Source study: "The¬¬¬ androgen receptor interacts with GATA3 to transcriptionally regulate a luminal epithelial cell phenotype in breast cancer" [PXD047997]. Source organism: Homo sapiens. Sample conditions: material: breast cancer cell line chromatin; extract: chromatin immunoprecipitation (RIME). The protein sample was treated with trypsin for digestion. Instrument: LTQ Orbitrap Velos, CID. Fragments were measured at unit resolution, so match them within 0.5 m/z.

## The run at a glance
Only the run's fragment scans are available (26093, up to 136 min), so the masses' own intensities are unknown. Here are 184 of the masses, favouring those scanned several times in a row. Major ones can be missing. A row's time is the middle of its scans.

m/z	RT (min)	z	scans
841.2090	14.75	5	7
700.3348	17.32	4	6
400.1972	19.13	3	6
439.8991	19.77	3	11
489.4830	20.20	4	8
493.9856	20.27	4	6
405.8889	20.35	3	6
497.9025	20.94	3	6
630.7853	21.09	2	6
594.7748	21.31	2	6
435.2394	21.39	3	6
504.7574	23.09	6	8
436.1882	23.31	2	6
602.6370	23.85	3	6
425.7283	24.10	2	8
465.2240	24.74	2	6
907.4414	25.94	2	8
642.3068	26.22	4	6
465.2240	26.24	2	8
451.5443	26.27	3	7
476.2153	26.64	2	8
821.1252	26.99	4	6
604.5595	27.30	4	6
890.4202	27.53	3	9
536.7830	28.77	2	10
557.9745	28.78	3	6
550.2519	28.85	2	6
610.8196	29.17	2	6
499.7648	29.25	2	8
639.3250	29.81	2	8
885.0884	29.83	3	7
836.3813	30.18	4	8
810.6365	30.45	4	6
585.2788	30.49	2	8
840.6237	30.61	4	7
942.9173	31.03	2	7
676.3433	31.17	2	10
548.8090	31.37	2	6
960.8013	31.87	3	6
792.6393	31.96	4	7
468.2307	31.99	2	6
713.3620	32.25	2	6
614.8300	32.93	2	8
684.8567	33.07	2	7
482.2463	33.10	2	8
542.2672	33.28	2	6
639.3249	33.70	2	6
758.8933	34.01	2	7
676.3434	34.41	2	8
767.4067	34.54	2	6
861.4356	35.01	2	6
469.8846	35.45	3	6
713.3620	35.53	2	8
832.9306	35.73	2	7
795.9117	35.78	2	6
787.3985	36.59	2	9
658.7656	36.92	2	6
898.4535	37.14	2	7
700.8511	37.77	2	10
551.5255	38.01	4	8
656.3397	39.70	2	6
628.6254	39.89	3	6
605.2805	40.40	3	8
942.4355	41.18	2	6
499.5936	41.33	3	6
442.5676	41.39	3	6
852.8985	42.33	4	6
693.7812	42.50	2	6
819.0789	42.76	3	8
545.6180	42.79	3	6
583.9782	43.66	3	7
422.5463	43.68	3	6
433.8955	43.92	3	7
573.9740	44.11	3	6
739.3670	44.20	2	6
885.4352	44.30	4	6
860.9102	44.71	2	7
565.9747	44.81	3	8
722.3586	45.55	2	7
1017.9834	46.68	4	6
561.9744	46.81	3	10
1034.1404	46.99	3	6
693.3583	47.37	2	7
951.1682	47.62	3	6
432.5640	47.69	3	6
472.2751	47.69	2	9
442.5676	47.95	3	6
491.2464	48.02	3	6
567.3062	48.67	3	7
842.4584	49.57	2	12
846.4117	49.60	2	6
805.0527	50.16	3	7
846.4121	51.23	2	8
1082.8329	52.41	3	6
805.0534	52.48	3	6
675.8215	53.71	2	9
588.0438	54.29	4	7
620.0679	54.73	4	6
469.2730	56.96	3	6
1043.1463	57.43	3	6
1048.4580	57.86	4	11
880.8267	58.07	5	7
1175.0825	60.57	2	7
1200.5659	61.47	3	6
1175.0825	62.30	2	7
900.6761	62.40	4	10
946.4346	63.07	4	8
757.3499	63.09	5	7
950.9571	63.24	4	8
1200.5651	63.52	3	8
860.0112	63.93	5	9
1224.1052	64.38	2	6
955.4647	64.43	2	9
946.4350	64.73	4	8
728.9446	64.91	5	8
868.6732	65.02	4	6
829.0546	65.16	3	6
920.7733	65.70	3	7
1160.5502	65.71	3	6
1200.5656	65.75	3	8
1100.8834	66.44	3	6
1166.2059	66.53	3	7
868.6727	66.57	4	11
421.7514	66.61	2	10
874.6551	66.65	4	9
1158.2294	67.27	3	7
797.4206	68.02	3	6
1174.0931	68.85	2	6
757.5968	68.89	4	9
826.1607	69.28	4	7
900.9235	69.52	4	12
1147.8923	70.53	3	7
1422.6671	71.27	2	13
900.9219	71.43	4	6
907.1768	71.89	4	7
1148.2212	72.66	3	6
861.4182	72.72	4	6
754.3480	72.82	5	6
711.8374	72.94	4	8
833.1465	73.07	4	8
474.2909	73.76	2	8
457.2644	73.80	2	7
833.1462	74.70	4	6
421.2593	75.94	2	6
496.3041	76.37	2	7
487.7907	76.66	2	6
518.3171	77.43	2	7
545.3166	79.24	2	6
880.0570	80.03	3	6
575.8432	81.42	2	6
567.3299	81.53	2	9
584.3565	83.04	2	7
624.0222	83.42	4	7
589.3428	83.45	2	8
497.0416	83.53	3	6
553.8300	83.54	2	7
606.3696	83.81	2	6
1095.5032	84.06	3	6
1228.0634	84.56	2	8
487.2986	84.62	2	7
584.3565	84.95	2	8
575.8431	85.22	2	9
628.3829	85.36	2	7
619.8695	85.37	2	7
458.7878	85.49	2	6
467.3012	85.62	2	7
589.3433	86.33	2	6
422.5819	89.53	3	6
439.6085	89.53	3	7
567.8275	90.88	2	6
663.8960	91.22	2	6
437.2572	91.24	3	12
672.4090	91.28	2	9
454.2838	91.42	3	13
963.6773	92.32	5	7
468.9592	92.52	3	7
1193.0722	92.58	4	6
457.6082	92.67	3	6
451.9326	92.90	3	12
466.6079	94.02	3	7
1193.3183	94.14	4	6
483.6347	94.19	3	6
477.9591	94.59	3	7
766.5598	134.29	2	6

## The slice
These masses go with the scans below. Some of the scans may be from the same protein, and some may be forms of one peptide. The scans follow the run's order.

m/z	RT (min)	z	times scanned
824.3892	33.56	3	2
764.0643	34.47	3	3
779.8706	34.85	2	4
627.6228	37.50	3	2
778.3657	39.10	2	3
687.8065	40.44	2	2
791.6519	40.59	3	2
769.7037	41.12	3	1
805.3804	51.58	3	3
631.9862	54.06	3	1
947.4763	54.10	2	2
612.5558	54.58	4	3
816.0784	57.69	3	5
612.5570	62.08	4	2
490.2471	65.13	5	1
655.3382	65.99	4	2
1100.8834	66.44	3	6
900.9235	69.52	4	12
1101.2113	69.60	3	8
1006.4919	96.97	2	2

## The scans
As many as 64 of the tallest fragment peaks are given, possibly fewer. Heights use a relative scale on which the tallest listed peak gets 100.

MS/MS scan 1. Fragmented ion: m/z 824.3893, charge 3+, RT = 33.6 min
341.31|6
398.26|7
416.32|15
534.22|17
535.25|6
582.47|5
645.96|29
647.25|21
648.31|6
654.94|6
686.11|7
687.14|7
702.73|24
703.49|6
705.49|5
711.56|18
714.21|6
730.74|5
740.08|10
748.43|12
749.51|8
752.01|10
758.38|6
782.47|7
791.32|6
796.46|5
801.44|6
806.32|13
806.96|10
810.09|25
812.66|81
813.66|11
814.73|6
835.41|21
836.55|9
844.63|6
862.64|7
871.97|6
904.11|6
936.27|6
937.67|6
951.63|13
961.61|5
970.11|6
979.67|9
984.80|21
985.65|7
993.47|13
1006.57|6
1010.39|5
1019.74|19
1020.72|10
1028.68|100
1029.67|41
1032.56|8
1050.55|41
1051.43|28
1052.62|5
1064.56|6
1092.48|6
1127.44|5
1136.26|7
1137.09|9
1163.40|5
Fragment ions:
534.22,y(5)
647.25,y(6)
748.43,y(7)
835.41,y(8)
993.47,y(10)
1050.55,y(11)
582.47,y(12)^2
1028.68,y(20)^2
1092.48,y(22)^2
1136.26,y(23)^2
416.32,b(5)
711.56,b(14)^2
740.08,b(15)^2
862.64,b(18)^2
1032.56,y(11)-H2O
1019.74,y(20)-H2O^2
398.26,b(5)-H2O
645.96,b(13)-H2O^2
810.09,b(17)-H2O^2
535.25,y(5) isotope
648.31,y(6) isotope
836.55,y(8) isotope
1051.43,y(11) isotope
Putative IDs:
* EASGAPTSSKDNYLGGTSTISDNAK: 99%
Source protein: Androgen receptor (AR, P10275)

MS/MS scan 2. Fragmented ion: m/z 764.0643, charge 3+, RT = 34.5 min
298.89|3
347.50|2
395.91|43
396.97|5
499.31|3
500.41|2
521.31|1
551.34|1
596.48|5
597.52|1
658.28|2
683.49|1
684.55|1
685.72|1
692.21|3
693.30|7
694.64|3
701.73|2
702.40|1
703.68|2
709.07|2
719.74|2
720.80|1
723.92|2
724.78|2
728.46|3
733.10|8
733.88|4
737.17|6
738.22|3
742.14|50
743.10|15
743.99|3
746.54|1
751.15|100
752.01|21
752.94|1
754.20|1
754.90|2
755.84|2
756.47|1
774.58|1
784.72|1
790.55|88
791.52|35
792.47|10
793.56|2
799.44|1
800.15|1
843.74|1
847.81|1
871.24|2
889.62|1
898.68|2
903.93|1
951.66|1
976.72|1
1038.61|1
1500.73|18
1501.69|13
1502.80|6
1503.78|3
Fragment ions:
499.31,y(5)
596.48,y(6)
298.89,y(6)^2
693.30,y(7)
790.55,y(8)
395.91,y(8)^2
701.73,b(14)^2
1500.73,b(15)
751.15,b(15)^2
742.14,b(15)-H2O^2
597.52,y(6) isotope
791.52,y(8) isotope
1501.69,b(15) isotope
Putative IDs:
* TLSSPSNRPSGETSVPPPPAVGR: 90%
Source protein: Ataxin-2-like protein (ATXN2L, Q8WWM7)

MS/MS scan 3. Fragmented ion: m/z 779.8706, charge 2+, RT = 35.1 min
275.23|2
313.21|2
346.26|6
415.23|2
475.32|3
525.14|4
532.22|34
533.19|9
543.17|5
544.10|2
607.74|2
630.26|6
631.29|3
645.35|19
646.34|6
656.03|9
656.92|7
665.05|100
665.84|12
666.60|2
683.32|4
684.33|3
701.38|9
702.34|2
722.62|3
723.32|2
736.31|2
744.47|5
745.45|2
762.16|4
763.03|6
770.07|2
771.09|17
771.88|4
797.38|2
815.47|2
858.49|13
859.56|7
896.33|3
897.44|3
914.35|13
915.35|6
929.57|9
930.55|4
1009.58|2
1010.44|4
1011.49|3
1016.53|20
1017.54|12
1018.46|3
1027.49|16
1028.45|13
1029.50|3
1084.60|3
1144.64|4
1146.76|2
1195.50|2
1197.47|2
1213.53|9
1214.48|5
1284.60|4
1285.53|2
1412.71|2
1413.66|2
Fragment ions:
275.23,y(2)
346.26,y(3)
475.32,y(4)
532.22,y(5)
645.35,y(6)
744.47,y(7)
858.49,y(8)
929.57,y(9)
1016.53,y(10)
1144.64,y(11)
665.05,y(13)^2
722.62,y(14)^2
415.23,b(4)
543.17,b(5)
630.26,b(6)
701.38,b(7)
914.35,b(9)
1027.49,b(10)
1084.60,b(11)
1213.53,b(12)
1284.60,b(13)
1412.71,b(14)
656.03,y(13)-H2O^2
525.14,b(5)-H2O
683.32,b(7)-H2O
797.38,b(8)-H2O
896.33,b(9)-H2O
897.44,b(9)-NH3
1010.44,b(10)-NH3
1195.50,b(12)-H2O
771.09,precursor-H2O^2
533.19,y(5) isotope
544.10,b(5) isotope
631.29,b(6) isotope
646.34,y(6) isotope
702.34,b(7) isotope
745.45,y(7) isotope
859.56,y(8) isotope
915.35,b(9) isotope
930.55,y(9) isotope
1011.49,b(10)-NH3 isotope
1017.54,y(10) isotope
1214.48,b(12) isotope
1285.53,b(13) isotope
1413.66,b(14) isotope
Putative IDs:
* DDPSQSANVLGEAQK: 99%
Source protein: Immunoglobulin G-binding protein A (spa, P38507, Staphylococcus aureus), a common contaminant

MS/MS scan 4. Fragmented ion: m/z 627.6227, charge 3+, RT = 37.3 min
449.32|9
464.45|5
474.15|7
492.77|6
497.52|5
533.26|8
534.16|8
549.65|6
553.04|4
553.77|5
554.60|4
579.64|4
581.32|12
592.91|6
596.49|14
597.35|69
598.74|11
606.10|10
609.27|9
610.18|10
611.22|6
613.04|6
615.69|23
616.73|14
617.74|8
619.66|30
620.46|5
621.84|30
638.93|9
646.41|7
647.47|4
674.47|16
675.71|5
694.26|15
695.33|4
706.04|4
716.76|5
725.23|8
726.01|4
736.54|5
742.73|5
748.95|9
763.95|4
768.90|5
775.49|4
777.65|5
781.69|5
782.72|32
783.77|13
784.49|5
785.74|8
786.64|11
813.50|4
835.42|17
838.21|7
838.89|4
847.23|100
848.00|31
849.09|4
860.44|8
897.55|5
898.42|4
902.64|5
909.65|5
Fragment ions:
638.93,y(11)^2
674.47,y(12)^2
725.23,y(13)^2
782.72,y(14)^2
847.23,y(15)^2
598.74,y(16)^3
449.32,y(8)^2 or b(8)^2
621.84,precursor-H2O^3
Putative IDs:
* STEDTAEYSPFKGGYTK: 90%
Source protein: Androgen receptor (AR, P10275)

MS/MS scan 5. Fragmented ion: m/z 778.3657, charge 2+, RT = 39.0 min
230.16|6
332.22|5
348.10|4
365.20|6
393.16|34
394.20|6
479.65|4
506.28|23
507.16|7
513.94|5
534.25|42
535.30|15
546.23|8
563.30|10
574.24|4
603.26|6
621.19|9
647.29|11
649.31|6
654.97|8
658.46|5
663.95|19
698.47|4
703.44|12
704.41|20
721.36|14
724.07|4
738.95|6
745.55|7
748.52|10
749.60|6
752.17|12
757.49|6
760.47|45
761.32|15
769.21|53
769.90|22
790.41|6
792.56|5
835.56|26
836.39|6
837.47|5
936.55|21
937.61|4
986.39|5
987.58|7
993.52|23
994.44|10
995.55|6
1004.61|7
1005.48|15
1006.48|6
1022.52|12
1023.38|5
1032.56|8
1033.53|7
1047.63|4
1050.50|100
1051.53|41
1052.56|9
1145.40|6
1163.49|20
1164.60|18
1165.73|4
Against scan 1, the neutral mass is about 915.43 Da lighter. The peaks in common include that scan's y(5), y(6), y(7), y(8), y(10) and y(11).
Fragment ions:
332.22,y(3)
534.25,y(5)
647.29,y(6)
748.52,y(7)
835.56,y(8)
936.55,y(9)
993.52,y(10)
1050.50,y(11)
1163.49,y(12)
663.95,y(13)^2
230.16,b(2)
393.16,b(3)
506.28,b(4)
563.30,b(5)
721.36,b(7)
1022.52,b(10)
1032.56,y(11)-H2O
546.23,b(5)-NH3
603.26,b(6)-NH3
704.41,b(7)-NH3
790.41,b(8)-H2O
1004.61,b(10)-H2O
1005.48,b(10)-NH3
365.20,a(3)
769.21,precursor-H2O^2
394.20,b(3) isotope
507.16,b(4) isotope
749.60,y(7) isotope
836.39,y(8) isotope
937.61,y(9) isotope
994.44,y(10) isotope
1006.48,b(10)-NH3 isotope
1023.38,b(10) isotope
1051.53,y(11) isotope
1164.60,y(12) isotope
Putative IDs:
* DNYLGGTSTISDNAK: 99%
Source protein: Androgen receptor (AR, P10275)

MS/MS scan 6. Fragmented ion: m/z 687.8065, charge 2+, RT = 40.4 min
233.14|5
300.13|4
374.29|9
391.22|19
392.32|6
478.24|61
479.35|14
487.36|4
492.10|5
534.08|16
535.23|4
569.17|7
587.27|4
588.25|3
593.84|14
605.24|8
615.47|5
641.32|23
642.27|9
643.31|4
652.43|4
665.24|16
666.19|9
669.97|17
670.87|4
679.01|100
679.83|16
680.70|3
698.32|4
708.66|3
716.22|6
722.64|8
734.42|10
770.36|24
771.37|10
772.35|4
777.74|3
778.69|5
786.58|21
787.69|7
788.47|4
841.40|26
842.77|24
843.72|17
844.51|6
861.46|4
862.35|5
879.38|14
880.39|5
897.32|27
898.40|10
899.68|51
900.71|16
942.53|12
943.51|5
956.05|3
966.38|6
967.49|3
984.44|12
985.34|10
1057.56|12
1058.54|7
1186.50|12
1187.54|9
Fragment ions:
391.22,y(3)
478.24,y(4)
641.32,y(5)
770.36,y(6)
841.40,y(7)
942.53,y(8)
1057.56,y(9)
1186.50,y(10)
593.84,y(10)^2
534.08,b(5)
605.24,b(6)
734.42,b(7)
897.32,b(8)
984.44,b(9)
374.29,y(3)-NH3
300.13,b(3)-H2O
587.27,b(6)-H2O
716.22,b(7)-H2O
879.38,b(8)-H2O
966.38,b(9)-H2O
679.01,precursor-H2O^2
392.32,y(3) isotope
479.35,y(4) isotope
535.23,b(5) isotope
642.27,y(5) isotope
771.37,y(6) isotope
880.39,b(8)-H2O isotope
898.40,b(8) isotope
943.51,y(8) isotope
967.49,b(9)-H2O isotope
1058.54,y(9) isotope
1187.54,y(10) isotope
Putative IDs:
* STEDTAEYSPFK: 99%
Source protein: Androgen receptor (AR, P10275)

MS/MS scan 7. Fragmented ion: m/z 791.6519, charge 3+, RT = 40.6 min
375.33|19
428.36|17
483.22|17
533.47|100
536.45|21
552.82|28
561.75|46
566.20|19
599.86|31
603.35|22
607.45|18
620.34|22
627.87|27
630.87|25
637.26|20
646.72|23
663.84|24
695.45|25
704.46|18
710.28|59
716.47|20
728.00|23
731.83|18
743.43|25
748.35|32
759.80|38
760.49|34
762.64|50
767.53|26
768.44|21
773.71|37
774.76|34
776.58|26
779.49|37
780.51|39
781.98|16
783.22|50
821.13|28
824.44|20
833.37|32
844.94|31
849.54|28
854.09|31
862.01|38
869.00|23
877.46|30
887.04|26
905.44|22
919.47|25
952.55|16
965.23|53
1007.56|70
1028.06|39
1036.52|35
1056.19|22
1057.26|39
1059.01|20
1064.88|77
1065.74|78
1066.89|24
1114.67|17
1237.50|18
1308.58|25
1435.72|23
Fragment ions:
748.35,y(8)
877.46,y(9)
1308.58,y(14)
1007.56,y(21)^2
1065.74,b(10)
1237.50,b(12)
869.00,y(18)-H2O^2
862.01,b(17)-H2O^2
1066.89,b(10) isotope
Putative IDs:
* N[Deamidated]MP[Oxidation]GDSADLFGDGTTEDGSAAN[Deamidated]GR: 25%
* N[Deamidated]M[Oxidation]PGDSADLFGDGTTEDGSAAN[Deamidated]GR: 10%
Source protein: Caytaxin (ATCAY, Q86WG3), if the peptide is right

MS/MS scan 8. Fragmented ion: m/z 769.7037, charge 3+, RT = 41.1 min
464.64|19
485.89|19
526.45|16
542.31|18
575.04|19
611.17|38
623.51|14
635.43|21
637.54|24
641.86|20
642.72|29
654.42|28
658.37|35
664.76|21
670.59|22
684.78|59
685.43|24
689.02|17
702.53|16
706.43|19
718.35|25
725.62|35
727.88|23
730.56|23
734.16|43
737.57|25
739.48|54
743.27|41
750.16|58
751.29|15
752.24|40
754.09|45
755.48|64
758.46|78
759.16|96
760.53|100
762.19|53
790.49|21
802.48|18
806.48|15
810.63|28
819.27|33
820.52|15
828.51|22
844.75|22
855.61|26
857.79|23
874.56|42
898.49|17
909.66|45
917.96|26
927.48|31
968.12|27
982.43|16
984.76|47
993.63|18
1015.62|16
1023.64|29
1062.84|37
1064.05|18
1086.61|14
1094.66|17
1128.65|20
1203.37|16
Fragment ions:
654.42,y(5)
1086.61,y(9)
641.86,y(11)^2
1023.64,b(20)^2
810.63,y(7) or b(9)
Putative IDs:
* GQSTGKGPPQSPVFEGVYNN[Deamidated]SR: 20%
* GQSTGKGPPQSPVFEGVYN[Deamidated]NSR: 20%
Source protein: Ataxin-2-like protein (ATXN2L, Q8WWM7), if the peptide is right

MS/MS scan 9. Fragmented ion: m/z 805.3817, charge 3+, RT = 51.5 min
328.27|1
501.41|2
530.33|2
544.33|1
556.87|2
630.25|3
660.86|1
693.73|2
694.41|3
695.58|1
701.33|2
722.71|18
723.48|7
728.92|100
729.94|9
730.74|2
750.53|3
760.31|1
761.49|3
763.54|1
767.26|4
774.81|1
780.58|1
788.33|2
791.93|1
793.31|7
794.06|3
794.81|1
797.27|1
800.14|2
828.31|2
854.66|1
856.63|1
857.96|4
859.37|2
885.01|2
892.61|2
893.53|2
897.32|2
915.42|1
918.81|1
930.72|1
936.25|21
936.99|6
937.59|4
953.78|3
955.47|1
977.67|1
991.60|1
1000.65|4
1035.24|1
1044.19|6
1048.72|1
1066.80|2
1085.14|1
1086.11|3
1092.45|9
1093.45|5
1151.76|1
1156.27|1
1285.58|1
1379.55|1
Fragment ions:
501.41,y(9)^2
693.73,y(13)^2
750.53,y(14)^2
936.25,y(18)^2
1000.65,y(19)^2
1044.19,y(20)^2
1092.45,y(21)^2
728.92,y(21)^3
767.26,y(22)^3
630.25,b(6)
1086.11,b(21)^2
722.71,y(21)-H2O^3
897.32,b(9)-H2O
788.33,a(8)
Putative IDs:
* DDPSQSAN[Deamidated]VLGEAQKLN[Deamidated]DSQAPK: 50%
* DDPSQ[Deamidated]SANVLGEAQKLN[Deamidated]DSQAPK: 20%
* DDPSQSAN[Deamidated]VLGEAQKLNDSQ[Deamidated]APK: 10%
Source protein: Immunoglobulin G-binding protein A (spa, P38507, Staphylococcus aureus), a common contaminant

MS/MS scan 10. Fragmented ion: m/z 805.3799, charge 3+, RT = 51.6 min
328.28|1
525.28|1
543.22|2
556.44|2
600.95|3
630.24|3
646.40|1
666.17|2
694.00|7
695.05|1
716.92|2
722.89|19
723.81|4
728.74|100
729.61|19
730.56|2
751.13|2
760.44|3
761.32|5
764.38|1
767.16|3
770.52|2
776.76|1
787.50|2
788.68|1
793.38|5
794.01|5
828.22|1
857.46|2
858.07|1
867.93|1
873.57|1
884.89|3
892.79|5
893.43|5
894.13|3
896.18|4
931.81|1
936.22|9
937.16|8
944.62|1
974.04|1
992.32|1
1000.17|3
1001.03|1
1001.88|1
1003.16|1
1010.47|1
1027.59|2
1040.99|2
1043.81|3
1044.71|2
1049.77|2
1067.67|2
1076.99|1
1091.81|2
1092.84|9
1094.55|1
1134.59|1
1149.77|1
Fragment ions:
760.44,y(7)
893.43,y(17)^2
936.22,y(18)^2
1092.84,y(21)^2
728.74,y(21)^3
767.16,y(22)^3
630.24,b(6)
884.89,b(17)^2
722.89,y(21)-H2O^3
Putative IDs:
* DDPSQSANVLGEAQ[Deamidated]KLNDSQ[Deamidated]APK: 40%
* DDPSQSAN[Deamidated]VLGEAQKLNDSQ[Deamidated]APK: 25%
* DDPSQSANVLGEAQKLN[Deamidated]DSQ[Deamidated]APK: 20%
* DDPSQSANVLGEAQ[Deamidated]KLN[Deamidated]DSQAPK: 5%
Source protein: Immunoglobulin G-binding protein A (spa, P38507, Staphylococcus aureus), a common contaminant

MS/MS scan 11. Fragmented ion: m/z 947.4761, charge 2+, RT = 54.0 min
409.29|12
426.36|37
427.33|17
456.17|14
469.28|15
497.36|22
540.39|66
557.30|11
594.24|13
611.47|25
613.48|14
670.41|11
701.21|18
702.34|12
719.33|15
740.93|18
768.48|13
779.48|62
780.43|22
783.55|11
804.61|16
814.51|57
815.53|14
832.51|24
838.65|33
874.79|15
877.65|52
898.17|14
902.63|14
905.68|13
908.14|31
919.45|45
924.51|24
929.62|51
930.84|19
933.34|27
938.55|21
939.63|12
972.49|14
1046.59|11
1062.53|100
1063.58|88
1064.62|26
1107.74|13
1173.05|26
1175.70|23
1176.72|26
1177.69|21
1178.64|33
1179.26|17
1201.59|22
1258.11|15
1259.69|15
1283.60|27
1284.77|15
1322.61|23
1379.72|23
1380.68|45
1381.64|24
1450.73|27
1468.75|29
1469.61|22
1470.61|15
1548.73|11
Fragment ions:
426.36,y(4)
540.39,y(5)
611.47,y(6)
779.48,y(8)
1062.53,y(11)
1175.70,y(12)
1322.61,y(13)
1379.72,y(14)
783.55,y(16)^2
719.33,b(7)
832.51,b(8)
1283.60,b(13)
1468.75,b(15)
409.29,y(4)-NH3
497.36,b(5)-H2O
814.51,b(8)-H2O
1450.73,b(15)-H2O
804.61,a(8)
1548.73,b(16)-NH3 or y(16)-NH3
938.55,precursor-H2O^2
780.43,y(8) isotope
1284.77,b(13) isotope
1469.61,b(15) isotope
Putative IDs:
* AQESVGFLDPAPAANPGPR: 99%
Source protein: Mitogen-activated protein kinase-binding protein 1 (MAPKBP1, O60336)

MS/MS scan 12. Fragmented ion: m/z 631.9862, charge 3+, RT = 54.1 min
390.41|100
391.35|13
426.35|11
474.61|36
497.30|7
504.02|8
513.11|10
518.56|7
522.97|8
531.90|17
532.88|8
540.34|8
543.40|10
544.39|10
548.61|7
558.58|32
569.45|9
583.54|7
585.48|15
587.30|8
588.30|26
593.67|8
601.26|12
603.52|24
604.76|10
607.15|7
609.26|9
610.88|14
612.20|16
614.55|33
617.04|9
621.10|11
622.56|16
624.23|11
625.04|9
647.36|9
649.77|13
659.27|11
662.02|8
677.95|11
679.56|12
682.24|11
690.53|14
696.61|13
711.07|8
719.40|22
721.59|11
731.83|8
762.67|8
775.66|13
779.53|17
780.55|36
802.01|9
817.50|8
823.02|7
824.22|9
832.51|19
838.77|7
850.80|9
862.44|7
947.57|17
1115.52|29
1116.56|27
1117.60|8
Same neutral mass as scan 11, in a different charge state and at about the same time. Recurring here: that scan's b(7), b(8), y(4), y(5) and y(8).
Fragment ions:
426.35,y(4)
540.34,y(5)
779.53,y(8)
390.41,y(8)^2
531.90,y(11)^2
588.30,y(12)^2
662.02,y(13)^2
690.53,y(14)^2
719.40,b(7)
832.51,b(8)
1115.52,b(11)
558.58,b(11)^2
607.15,b(12)^2
677.95,b(14)^2
497.30,b(5)-H2O
474.61,y(10)^2 or b(9)^2
522.97,b(10)^2 or y(11)-H2O^2
947.57,y(10) or b(9)
Putative IDs:
* AQESVGFLDPAPAANPGPR: 99%
Source protein: Mitogen-activated protein kinase-binding protein 1 (MAPKBP1, O60336)

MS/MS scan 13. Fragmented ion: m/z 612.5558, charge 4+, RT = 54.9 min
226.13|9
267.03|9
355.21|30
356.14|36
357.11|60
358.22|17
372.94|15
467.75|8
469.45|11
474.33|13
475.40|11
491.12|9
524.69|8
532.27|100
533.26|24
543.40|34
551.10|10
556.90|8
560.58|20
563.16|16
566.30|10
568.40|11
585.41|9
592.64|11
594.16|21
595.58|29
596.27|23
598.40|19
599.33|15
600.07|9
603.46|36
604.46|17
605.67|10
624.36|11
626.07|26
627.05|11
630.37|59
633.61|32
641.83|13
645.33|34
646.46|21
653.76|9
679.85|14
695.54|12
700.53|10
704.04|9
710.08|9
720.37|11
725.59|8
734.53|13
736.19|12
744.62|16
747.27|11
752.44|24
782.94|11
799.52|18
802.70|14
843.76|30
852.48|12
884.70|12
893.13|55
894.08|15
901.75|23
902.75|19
Fragment ions:
532.27,y(5)
645.33,y(6)
744.62,y(7)
852.48,b(16)^2
893.13,b(17)-H2O^2
533.26,y(5) isotope
Putative IDs:
* N[Deamidated]GFIQSLKDDPSQSANVLGEAQK: 45%
Source protein: Immunoglobulin G-binding protein A (spa, P38507, Staphylococcus aureus), a common contaminant, if the peptide is right

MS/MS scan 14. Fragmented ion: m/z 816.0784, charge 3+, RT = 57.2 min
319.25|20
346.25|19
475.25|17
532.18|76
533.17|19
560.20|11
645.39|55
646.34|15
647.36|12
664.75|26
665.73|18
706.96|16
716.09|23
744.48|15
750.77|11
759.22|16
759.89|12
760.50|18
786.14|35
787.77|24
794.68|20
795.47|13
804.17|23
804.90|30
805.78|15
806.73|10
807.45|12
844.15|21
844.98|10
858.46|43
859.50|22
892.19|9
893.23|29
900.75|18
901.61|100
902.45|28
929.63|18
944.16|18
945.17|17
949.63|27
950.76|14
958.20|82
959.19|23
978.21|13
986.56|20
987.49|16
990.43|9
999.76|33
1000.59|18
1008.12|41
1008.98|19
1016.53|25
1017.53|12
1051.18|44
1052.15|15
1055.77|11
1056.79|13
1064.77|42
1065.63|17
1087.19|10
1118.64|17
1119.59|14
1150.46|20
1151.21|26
Compared with scan 3, this peptide measures about 887.49 Da heavier. The peaks in common include that scan's y(4), y(5), y(6), y(7), y(8), y(9), y(10) and y(13)^2.
Fragment ions:
346.25,y(3)
475.25,y(4)
532.18,y(5)
645.39,y(6)
744.48,y(7)
858.46,y(8)
929.63,y(9)
1016.53,y(10)
664.75,y(13)^2
844.15,y(16)^2
900.75,y(17)^2
944.16,y(18)^2
1008.12,y(19)^2
1064.77,y(20)^2
319.25,b(3)
560.20,b(5)
760.50,b(7)
1118.64,b(10)
716.09,b(13)^2
901.61,b(17)^2
958.20,b(18)^2
1051.18,b(20)^2
1150.46,b(22)^2
786.14,b(15)-H2O^2
759.22,b(14)^2 or y(21)^3
986.56,b(19)^2 or b(9)-NH3
533.17,y(5) isotope
646.34,y(6) isotope
859.50,y(8) isotope
1017.53,y(10) isotope
1119.59,b(10) isotope
Putative IDs:
* NGFIQSLKDDPSQSANVLGEAQK: 99%
Source protein: Immunoglobulin G-binding protein A (spa, P38507, Staphylococcus aureus), a common contaminant

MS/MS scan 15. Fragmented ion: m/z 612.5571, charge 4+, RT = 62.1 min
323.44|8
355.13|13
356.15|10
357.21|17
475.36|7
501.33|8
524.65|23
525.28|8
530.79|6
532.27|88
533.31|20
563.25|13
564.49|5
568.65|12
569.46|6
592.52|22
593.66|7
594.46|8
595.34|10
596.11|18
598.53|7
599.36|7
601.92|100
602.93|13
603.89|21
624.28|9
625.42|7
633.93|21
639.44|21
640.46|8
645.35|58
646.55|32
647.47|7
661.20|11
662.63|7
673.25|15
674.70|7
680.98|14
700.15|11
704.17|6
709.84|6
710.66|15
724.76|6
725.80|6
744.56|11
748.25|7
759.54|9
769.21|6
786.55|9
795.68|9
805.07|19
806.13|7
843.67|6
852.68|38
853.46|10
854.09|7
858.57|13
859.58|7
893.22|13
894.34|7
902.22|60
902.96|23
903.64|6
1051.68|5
Compared with scan 14, the neutral mass is about 0.99 Da heavier. Shared peaks include that scan's b(20)^2, y(4), y(5), y(6), y(7) and y(8).
Fragment ions:
475.36,y(4)
532.27,y(5)
645.35,y(6)
744.56,y(7)
858.57,y(8)
563.25,y(16)^3
795.68,b(15)^2
852.68,b(16)^2
902.22,b(17)^2
1051.68,b(20)^2
786.55,b(15)-H2O^2
533.31,y(5) isotope
646.55,y(6) isotope
859.58,y(8) isotope
Putative IDs:
* N[Deamidated]GFIQSLKDDPSQSANVLGEAQK: 70%
* NGFIQSLKDDPSQSAN[Deamidated]VLGEAQK: 5%
* NGFIQSLKDDPSQ[Deamidated]SANVLGEAQK: 5%
Source protein: Immunoglobulin G-binding protein A (spa, P38507, Staphylococcus aureus), a common contaminant, if the peptide is right

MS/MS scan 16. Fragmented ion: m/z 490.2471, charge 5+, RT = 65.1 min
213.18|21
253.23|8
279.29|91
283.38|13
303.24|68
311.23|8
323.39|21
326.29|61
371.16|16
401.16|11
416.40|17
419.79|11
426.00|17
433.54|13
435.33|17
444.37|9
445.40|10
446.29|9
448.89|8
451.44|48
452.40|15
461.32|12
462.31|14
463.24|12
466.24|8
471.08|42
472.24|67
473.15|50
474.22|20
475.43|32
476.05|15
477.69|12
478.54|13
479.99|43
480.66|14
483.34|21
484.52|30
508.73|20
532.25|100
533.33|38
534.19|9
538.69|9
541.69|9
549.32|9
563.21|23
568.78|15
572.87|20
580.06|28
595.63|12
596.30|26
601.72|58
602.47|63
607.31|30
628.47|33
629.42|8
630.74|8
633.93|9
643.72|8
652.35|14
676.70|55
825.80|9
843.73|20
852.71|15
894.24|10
Fragment ions:
475.43,y(4)
532.25,y(5)
323.39,y(6)^2
572.87,y(11)^2
445.40,b(8)^2
652.35,b(12)^2
852.71,b(16)^2
533.33,y(5) isotope
Putative IDs:
* N[Deamidated]GFIQSLKDDPSQSANVLGEAQK: 65%
Source protein: Immunoglobulin G-binding protein A (spa, P38507, Staphylococcus aureus), a common contaminant, if the peptide is right

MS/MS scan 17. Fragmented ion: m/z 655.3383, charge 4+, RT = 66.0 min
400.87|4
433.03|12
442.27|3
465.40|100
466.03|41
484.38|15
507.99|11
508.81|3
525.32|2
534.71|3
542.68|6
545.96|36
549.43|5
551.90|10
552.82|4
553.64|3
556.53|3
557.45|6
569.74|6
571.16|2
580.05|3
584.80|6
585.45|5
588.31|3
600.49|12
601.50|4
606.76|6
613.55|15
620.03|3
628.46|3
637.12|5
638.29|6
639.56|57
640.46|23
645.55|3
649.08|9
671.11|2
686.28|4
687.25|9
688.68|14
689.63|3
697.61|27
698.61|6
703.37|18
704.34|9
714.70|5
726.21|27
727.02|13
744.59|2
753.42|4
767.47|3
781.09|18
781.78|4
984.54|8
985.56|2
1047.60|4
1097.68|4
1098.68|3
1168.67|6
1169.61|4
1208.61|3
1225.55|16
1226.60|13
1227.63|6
Fragment ions:
551.90,y(10)^2
649.08,y(12)^2
433.03,y(12)^3
697.61,y(13)^2
465.40,y(13)^3
726.21,y(14)^2
484.38,y(14)^3
507.99,y(15)^3
545.96,y(16)^3
639.56,y(19)^3
781.09,y(22)^3
442.27,b(3)
703.37,b(5)
984.54,b(8)
1097.68,b(9)
1168.67,b(10)
1225.55,b(11)
613.55,b(11)^2
686.28,b(5)-NH3
1208.61,b(11)-NH3
600.49,y(11)^2 or y(5)-NH3
688.68,y(20)^3 or y(13)-H2O^2
704.34,b(5) isotope
985.56,b(8) isotope
1098.68,b(9) isotope
1169.61,b(10) isotope
1226.60,b(11) isotope
Putative IDs:
* DYYNFPLALAGPPPPPPPPHPHAR: 99%
Source protein: Androgen receptor (AR, P10275)

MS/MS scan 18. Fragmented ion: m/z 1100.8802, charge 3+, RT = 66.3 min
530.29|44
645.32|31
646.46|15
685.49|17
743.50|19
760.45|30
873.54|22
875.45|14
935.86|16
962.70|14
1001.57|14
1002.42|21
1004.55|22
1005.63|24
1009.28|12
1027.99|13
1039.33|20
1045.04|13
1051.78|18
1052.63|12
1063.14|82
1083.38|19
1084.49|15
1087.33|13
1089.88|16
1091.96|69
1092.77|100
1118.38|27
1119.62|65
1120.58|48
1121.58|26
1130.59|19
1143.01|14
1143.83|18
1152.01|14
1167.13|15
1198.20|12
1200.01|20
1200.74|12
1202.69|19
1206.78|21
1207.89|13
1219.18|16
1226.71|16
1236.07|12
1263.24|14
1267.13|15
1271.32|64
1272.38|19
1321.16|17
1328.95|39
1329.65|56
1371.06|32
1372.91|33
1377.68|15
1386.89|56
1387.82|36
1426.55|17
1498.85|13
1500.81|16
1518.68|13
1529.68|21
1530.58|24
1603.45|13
Relative to scan 14, this peptide measures about 854.41 Da heavier. Recurring here: scan 14's b(10). Moved by the same mass, divided by the ion's charge: scan 14's b(17)^2 to 1328.95 (b(25)^2 here), y(3) to 1200.74 (y(11) here), y(4) to 1329.65 (y(12) here), y(5) to 1386.89 (y(13) here), y(13)^2 to 1091.96 (y(21)^2 here).
Fragment ions:
530.29,y(5)
645.32,y(6)
873.54,y(8)
1001.57,y(9)
1200.74,y(11)
1329.65,y(12)
1386.89,y(13)
935.86,y(18)^2
1091.96,y(21)^2
1371.06,y(26)^2
1063.14,y(30)^3
1118.38,b(10)
1328.95,b(25)^2
1529.68,b(29)^2
1500.81,b(14)-NH3
760.45,y(7) or b(7)
1271.32,y(24)^2 or b(24)^2
646.46,y(6) isotope
1387.82,y(13) isotope
Putative IDs:
* NGFIQSLKDDPSQSANVLGEAQKLN[Deamidated]DSQAPK: 80%
Source protein: Immunoglobulin G-binding protein A (spa, P38507, Staphylococcus aureus), a common contaminant, if the peptide is right

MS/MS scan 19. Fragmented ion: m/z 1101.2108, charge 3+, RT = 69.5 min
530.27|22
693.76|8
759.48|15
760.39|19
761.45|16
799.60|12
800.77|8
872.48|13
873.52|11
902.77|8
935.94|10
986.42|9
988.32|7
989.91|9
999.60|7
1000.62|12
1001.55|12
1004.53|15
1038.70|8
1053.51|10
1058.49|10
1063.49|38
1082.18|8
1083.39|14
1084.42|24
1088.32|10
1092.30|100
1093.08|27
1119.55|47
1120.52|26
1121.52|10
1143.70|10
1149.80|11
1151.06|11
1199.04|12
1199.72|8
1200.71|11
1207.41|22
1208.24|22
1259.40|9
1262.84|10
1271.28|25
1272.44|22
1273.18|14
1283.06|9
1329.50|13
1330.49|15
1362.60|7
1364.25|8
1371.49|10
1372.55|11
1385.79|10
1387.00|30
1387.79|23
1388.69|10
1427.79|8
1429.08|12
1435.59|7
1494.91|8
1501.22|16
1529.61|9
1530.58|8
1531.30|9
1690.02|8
Fragment ions:
530.27,y(5)
759.48,y(7)
872.48,y(8)
1000.62,y(9)
1199.72,y(11)
1385.79,y(13)
693.76,y(13)^2
799.60,y(15)^2
935.94,y(18)^2
1092.30,y(21)^2
1149.80,y(22)^2
1271.28,y(24)^2
1371.49,y(26)^2
1435.59,y(27)^2
1004.53,b(9)
1119.55,b(10)
902.77,b(17)^2
1329.50,b(25)^2
1387.00,b(26)^2
1529.61,b(29)^2
986.42,b(9)-H2O
1120.52,b(10) isotope
Putative IDs:
* N[Deamidated]GFIQSLKDDPSQSAN[Deamidated]VLGEAQKLNDSQAPK: 40%
* N[Deamidated]GFIQSLKDDPSQSANVLGEAQKLN[Deamidated]DSQAPK: 25%
* N[Deamidated]GFIQSLKDDPSQSANVLGEAQ[Deamidated]KLNDSQAPK: 10%
* N[Deamidated]GFIQSLKDDPSQ[Deamidated]SANVLGEAQKLNDSQAPK: 5%
Source protein: Immunoglobulin G-binding protein A (spa, P38507, Staphylococcus aureus), a common contaminant, if the peptide is right

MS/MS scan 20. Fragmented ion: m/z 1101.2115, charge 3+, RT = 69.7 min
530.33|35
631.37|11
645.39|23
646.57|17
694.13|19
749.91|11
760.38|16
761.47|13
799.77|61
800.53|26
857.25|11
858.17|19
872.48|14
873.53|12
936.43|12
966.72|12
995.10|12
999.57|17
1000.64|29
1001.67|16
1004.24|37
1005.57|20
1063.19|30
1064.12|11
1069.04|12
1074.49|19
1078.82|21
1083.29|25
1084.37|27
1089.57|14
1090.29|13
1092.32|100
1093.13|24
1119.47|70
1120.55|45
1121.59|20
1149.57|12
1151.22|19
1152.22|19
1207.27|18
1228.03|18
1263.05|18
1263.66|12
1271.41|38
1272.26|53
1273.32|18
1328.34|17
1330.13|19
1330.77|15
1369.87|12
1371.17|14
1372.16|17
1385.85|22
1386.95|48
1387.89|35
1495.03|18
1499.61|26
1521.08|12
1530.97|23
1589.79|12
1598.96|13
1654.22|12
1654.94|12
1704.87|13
Fragment ions:
530.33,y(5)
645.39,y(6)
760.38,y(7)
694.13,y(13)^2
1499.61,y(14)
1598.96,y(15)
799.77,y(15)^2
857.25,y(16)^2
936.43,y(18)^2
1092.32,y(21)^2
1149.57,y(22)^2
1207.27,y(23)^2
1271.41,y(24)^2
1371.17,y(26)^2
995.10,y(28)^3
1063.19,y(30)^3
1004.24,b(9)
1119.47,b(10)
1589.79,b(15)
1151.22,b(22)^2
1386.95,b(26)^2
872.48,b(8)-NH3
1120.55,b(10) isotope
Putative IDs:
* N[Deamidated]GFIQSLKDDPSQSANVLGEAQKLN[Deamidated]DSQAPK: 60%
* N[Deamidated]GFIQSLKDDPSQSAN[Deamidated]VLGEAQKLNDSQAPK: 15%
* N[Deamidated]GFIQSLKDDPSQSANVLGEAQKLNDSQ[Deamidated]APK: 10%
* N[Deamidated]GFIQSLKDDPSQSANVLGEAQ[Deamidated]KLNDSQAPK: 10%
Source protein: Immunoglobulin G-binding protein A (spa, P38507, Staphylococcus aureus), a common contaminant

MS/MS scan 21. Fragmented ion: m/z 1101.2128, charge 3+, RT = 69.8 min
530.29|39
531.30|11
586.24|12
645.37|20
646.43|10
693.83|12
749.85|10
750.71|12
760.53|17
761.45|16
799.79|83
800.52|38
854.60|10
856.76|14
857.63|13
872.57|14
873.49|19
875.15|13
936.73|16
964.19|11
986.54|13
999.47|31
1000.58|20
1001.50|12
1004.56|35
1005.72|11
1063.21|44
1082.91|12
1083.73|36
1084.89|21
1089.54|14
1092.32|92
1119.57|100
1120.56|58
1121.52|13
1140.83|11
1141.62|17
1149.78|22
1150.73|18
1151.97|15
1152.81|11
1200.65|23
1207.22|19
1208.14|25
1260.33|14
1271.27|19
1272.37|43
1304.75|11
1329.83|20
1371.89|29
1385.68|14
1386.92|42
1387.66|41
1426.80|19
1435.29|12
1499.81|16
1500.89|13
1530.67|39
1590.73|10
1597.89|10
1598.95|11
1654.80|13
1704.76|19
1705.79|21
Fragment ions:
530.29,y(5)
645.37,y(6)
873.49,y(8)
1200.65,y(11)
1499.81,y(14)
1598.95,y(15)
799.79,y(15)^2
1092.32,y(21)^2
1149.78,y(22)^2
1207.22,y(23)^2
1271.27,y(24)^2
1435.29,y(27)^2
1063.21,y(30)^3
1004.56,b(9)
1119.57,b(10)
1386.92,b(26)^2
872.57,b(8)-NH3
986.54,b(9)-H2O
531.30,y(5) isotope
646.43,y(6) isotope
1005.72,b(9) isotope
1120.56,b(10) isotope
1500.89,y(14) isotope
Putative IDs:
* N[Deamidated]GFIQSLKDDPSQSANVLGEAQKLN[Deamidated]DSQAPK: 50%
* N[Deamidated]GFIQSLKDDPSQSANVLGEAQKLNDSQ[Deamidated]APK: 25%
* N[Deamidated]GFIQSLKDDPSQSANVLGEAQ[Deamidated]KLNDSQAPK: 15%
Source protein: Immunoglobulin G-binding protein A (spa, P38507, Staphylococcus aureus), a common contaminant

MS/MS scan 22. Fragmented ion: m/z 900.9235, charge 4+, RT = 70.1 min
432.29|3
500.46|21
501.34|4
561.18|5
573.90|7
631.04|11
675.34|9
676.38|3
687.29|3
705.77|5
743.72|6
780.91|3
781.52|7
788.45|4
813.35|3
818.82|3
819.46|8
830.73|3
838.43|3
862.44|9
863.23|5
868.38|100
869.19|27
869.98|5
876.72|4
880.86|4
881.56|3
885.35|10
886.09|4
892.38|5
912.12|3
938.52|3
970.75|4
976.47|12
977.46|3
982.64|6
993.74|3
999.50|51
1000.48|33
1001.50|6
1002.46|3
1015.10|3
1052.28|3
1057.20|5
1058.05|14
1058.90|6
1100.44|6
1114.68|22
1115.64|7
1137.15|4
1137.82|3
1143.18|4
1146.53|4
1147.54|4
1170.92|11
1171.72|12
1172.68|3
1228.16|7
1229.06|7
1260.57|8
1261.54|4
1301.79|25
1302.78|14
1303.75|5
Fragment ions:
432.29,y(3)
561.18,y(4)
675.34,y(5)
788.45,y(6)
999.50,y(8)
500.46,y(8)^2
1260.57,y(10)
631.04,y(10)^2
838.43,b(15)^2
912.12,b(16)^2
1058.05,b(18)^2
1114.68,b(19)^2
1301.79,b(22)^2
868.38,b(22)^3
976.47,b(25)^3
885.35,y(7)-NH3
1170.92,y(19)^2 or b(20)^2
676.38,y(5) isotope
1000.48,y(8) isotope
Putative IDs:
* ADAQQN[Deamidated]KFNKDQQSAFYEILNM[Oxidation]PNLNEEQR: 30%
* ADAQQNKFN[Deamidated]KDQQSAFYEILNM[Oxidation]PNLNEEQR: 25%
* ADAQ[Deamidated]QNKFNKDQQSAFYEILNM[Oxidation]PNLNEEQR: 15%
* ADAQQ[Deamidated]NKFNKDQQSAFYEILNM[Oxidation]PNLNEEQR: 15%
Source protein: Immunoglobulin G-binding protein A (spa, P38507, Staphylococcus aureus), a common contaminant

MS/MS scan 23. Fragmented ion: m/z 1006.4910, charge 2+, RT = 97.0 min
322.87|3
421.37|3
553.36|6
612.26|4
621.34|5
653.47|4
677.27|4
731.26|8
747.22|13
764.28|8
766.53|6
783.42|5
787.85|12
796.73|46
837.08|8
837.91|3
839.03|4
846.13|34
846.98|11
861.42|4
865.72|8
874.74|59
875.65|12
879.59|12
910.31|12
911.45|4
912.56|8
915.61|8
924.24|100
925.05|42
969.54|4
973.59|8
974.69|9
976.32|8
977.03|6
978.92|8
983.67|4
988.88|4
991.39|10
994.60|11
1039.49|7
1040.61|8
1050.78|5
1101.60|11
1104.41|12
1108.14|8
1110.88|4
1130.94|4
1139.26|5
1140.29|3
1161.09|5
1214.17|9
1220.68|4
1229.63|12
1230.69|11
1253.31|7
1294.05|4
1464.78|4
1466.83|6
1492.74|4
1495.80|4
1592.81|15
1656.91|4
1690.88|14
Fragment ions:
421.37,y(4)
973.59,y(10)
1101.60,y(11)
1229.63,y(12)
783.42,b(8)
1039.49,b(10)
1492.74,b(15)
1690.88,b(17)
1464.78,a(15)
1230.69,y(12) isotope
Putative IDs:
* YGDFGTAAQQPDGLAVVGVF: 90%
Source protein: Carbonic anhydrase 2 (CA2, P00921, Bos taurus), a common contaminant

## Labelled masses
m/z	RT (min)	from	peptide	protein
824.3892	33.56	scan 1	EASGAPTSSKDNYLGGTSTISDNAK	AR
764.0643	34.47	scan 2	TLSSPSNRPSGETSVPPPPAVGR	ATXN2L
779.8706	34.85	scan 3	DDPSQSANVLGEAQK	spa of Staphylococcus aureus, a contaminant
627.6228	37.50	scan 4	STEDTAEYSPFKGGYTK	AR
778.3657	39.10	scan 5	DNYLGGTSTISDNAK	AR
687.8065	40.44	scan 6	STEDTAEYSPFK	AR
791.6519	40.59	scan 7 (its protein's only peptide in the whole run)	N[Deamidated]MP[Oxidation]GDSADLFGDGTTEDGSAAN[Deamidated]GR (only a guess)	ATCAY, if the peptide is right (rests on one peptide)
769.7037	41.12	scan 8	GQSTGKGPPQSPVFEGVYNN[Deamidated]SR (only a guess)	ATXN2L, if the peptide is right
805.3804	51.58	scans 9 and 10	DDPSQSAN[Deamidated]VLGEAQKLN[Deamidated]DSQAPK (site uncertain)	spa of Staphylococcus aureus, a contaminant
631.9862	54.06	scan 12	AQESVGFLDPAPAANPGPR	MAPKBP1
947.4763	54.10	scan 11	AQESVGFLDPAPAANPGPR	MAPKBP1
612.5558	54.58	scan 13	N[Deamidated]GFIQSLKDDPSQSANVLGEAQK (only a guess)	spa of Staphylococcus aureus, a contaminant, if the peptide is right
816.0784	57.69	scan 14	NGFIQSLKDDPSQSANVLGEAQK	spa of Staphylococcus aureus, a contaminant
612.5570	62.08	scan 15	N[Deamidated]GFIQSLKDDPSQSANVLGEAQK (uncertain)	spa of Staphylococcus aureus, a contaminant, if the peptide is right
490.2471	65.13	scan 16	N[Deamidated]GFIQSLKDDPSQSANVLGEAQK (uncertain)	spa of Staphylococcus aureus, a contaminant, if the peptide is right
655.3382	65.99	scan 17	DYYNFPLALAGPPPPPPPPHPHAR	AR
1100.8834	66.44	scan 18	NGFIQSLKDDPSQSANVLGEAQKLN[Deamidated]DSQAPK (uncertain)	spa of Staphylococcus aureus, a contaminant, if the peptide is right
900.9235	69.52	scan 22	ADAQQN[Deamidated]KFNKDQQSAFYEILNM[Oxidation]PNLNEEQR (site uncertain)	spa of Staphylococcus aureus, a contaminant
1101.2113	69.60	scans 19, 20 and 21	N[Deamidated]GFIQSLKDDPSQSANVLGEAQKLN[Deamidated]DSQAPK (site uncertain)	spa of Staphylococcus aureus, a contaminant
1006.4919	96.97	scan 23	YGDFGTAAQQPDGLAVVGVF	CA2 of Bos taurus, a contaminant

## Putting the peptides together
- Scans 1, 4, 5, 6 and 17: 5 peptides of Androgen receptor (AR, P10275). These scans cover residues 213-237, 302-318 and 363-386 of its 920 residues.
- Scans 3, 9, 10, 14, 20, 21 and 22: 5 peptides of Immunoglobulin G-binding protein A (spa, P38507, Staphylococcus aureus), a common contaminant. These scans cover residues 62-122 of its 508 residues. Scans 13, 15, 16, 18 and 19 may belong here too.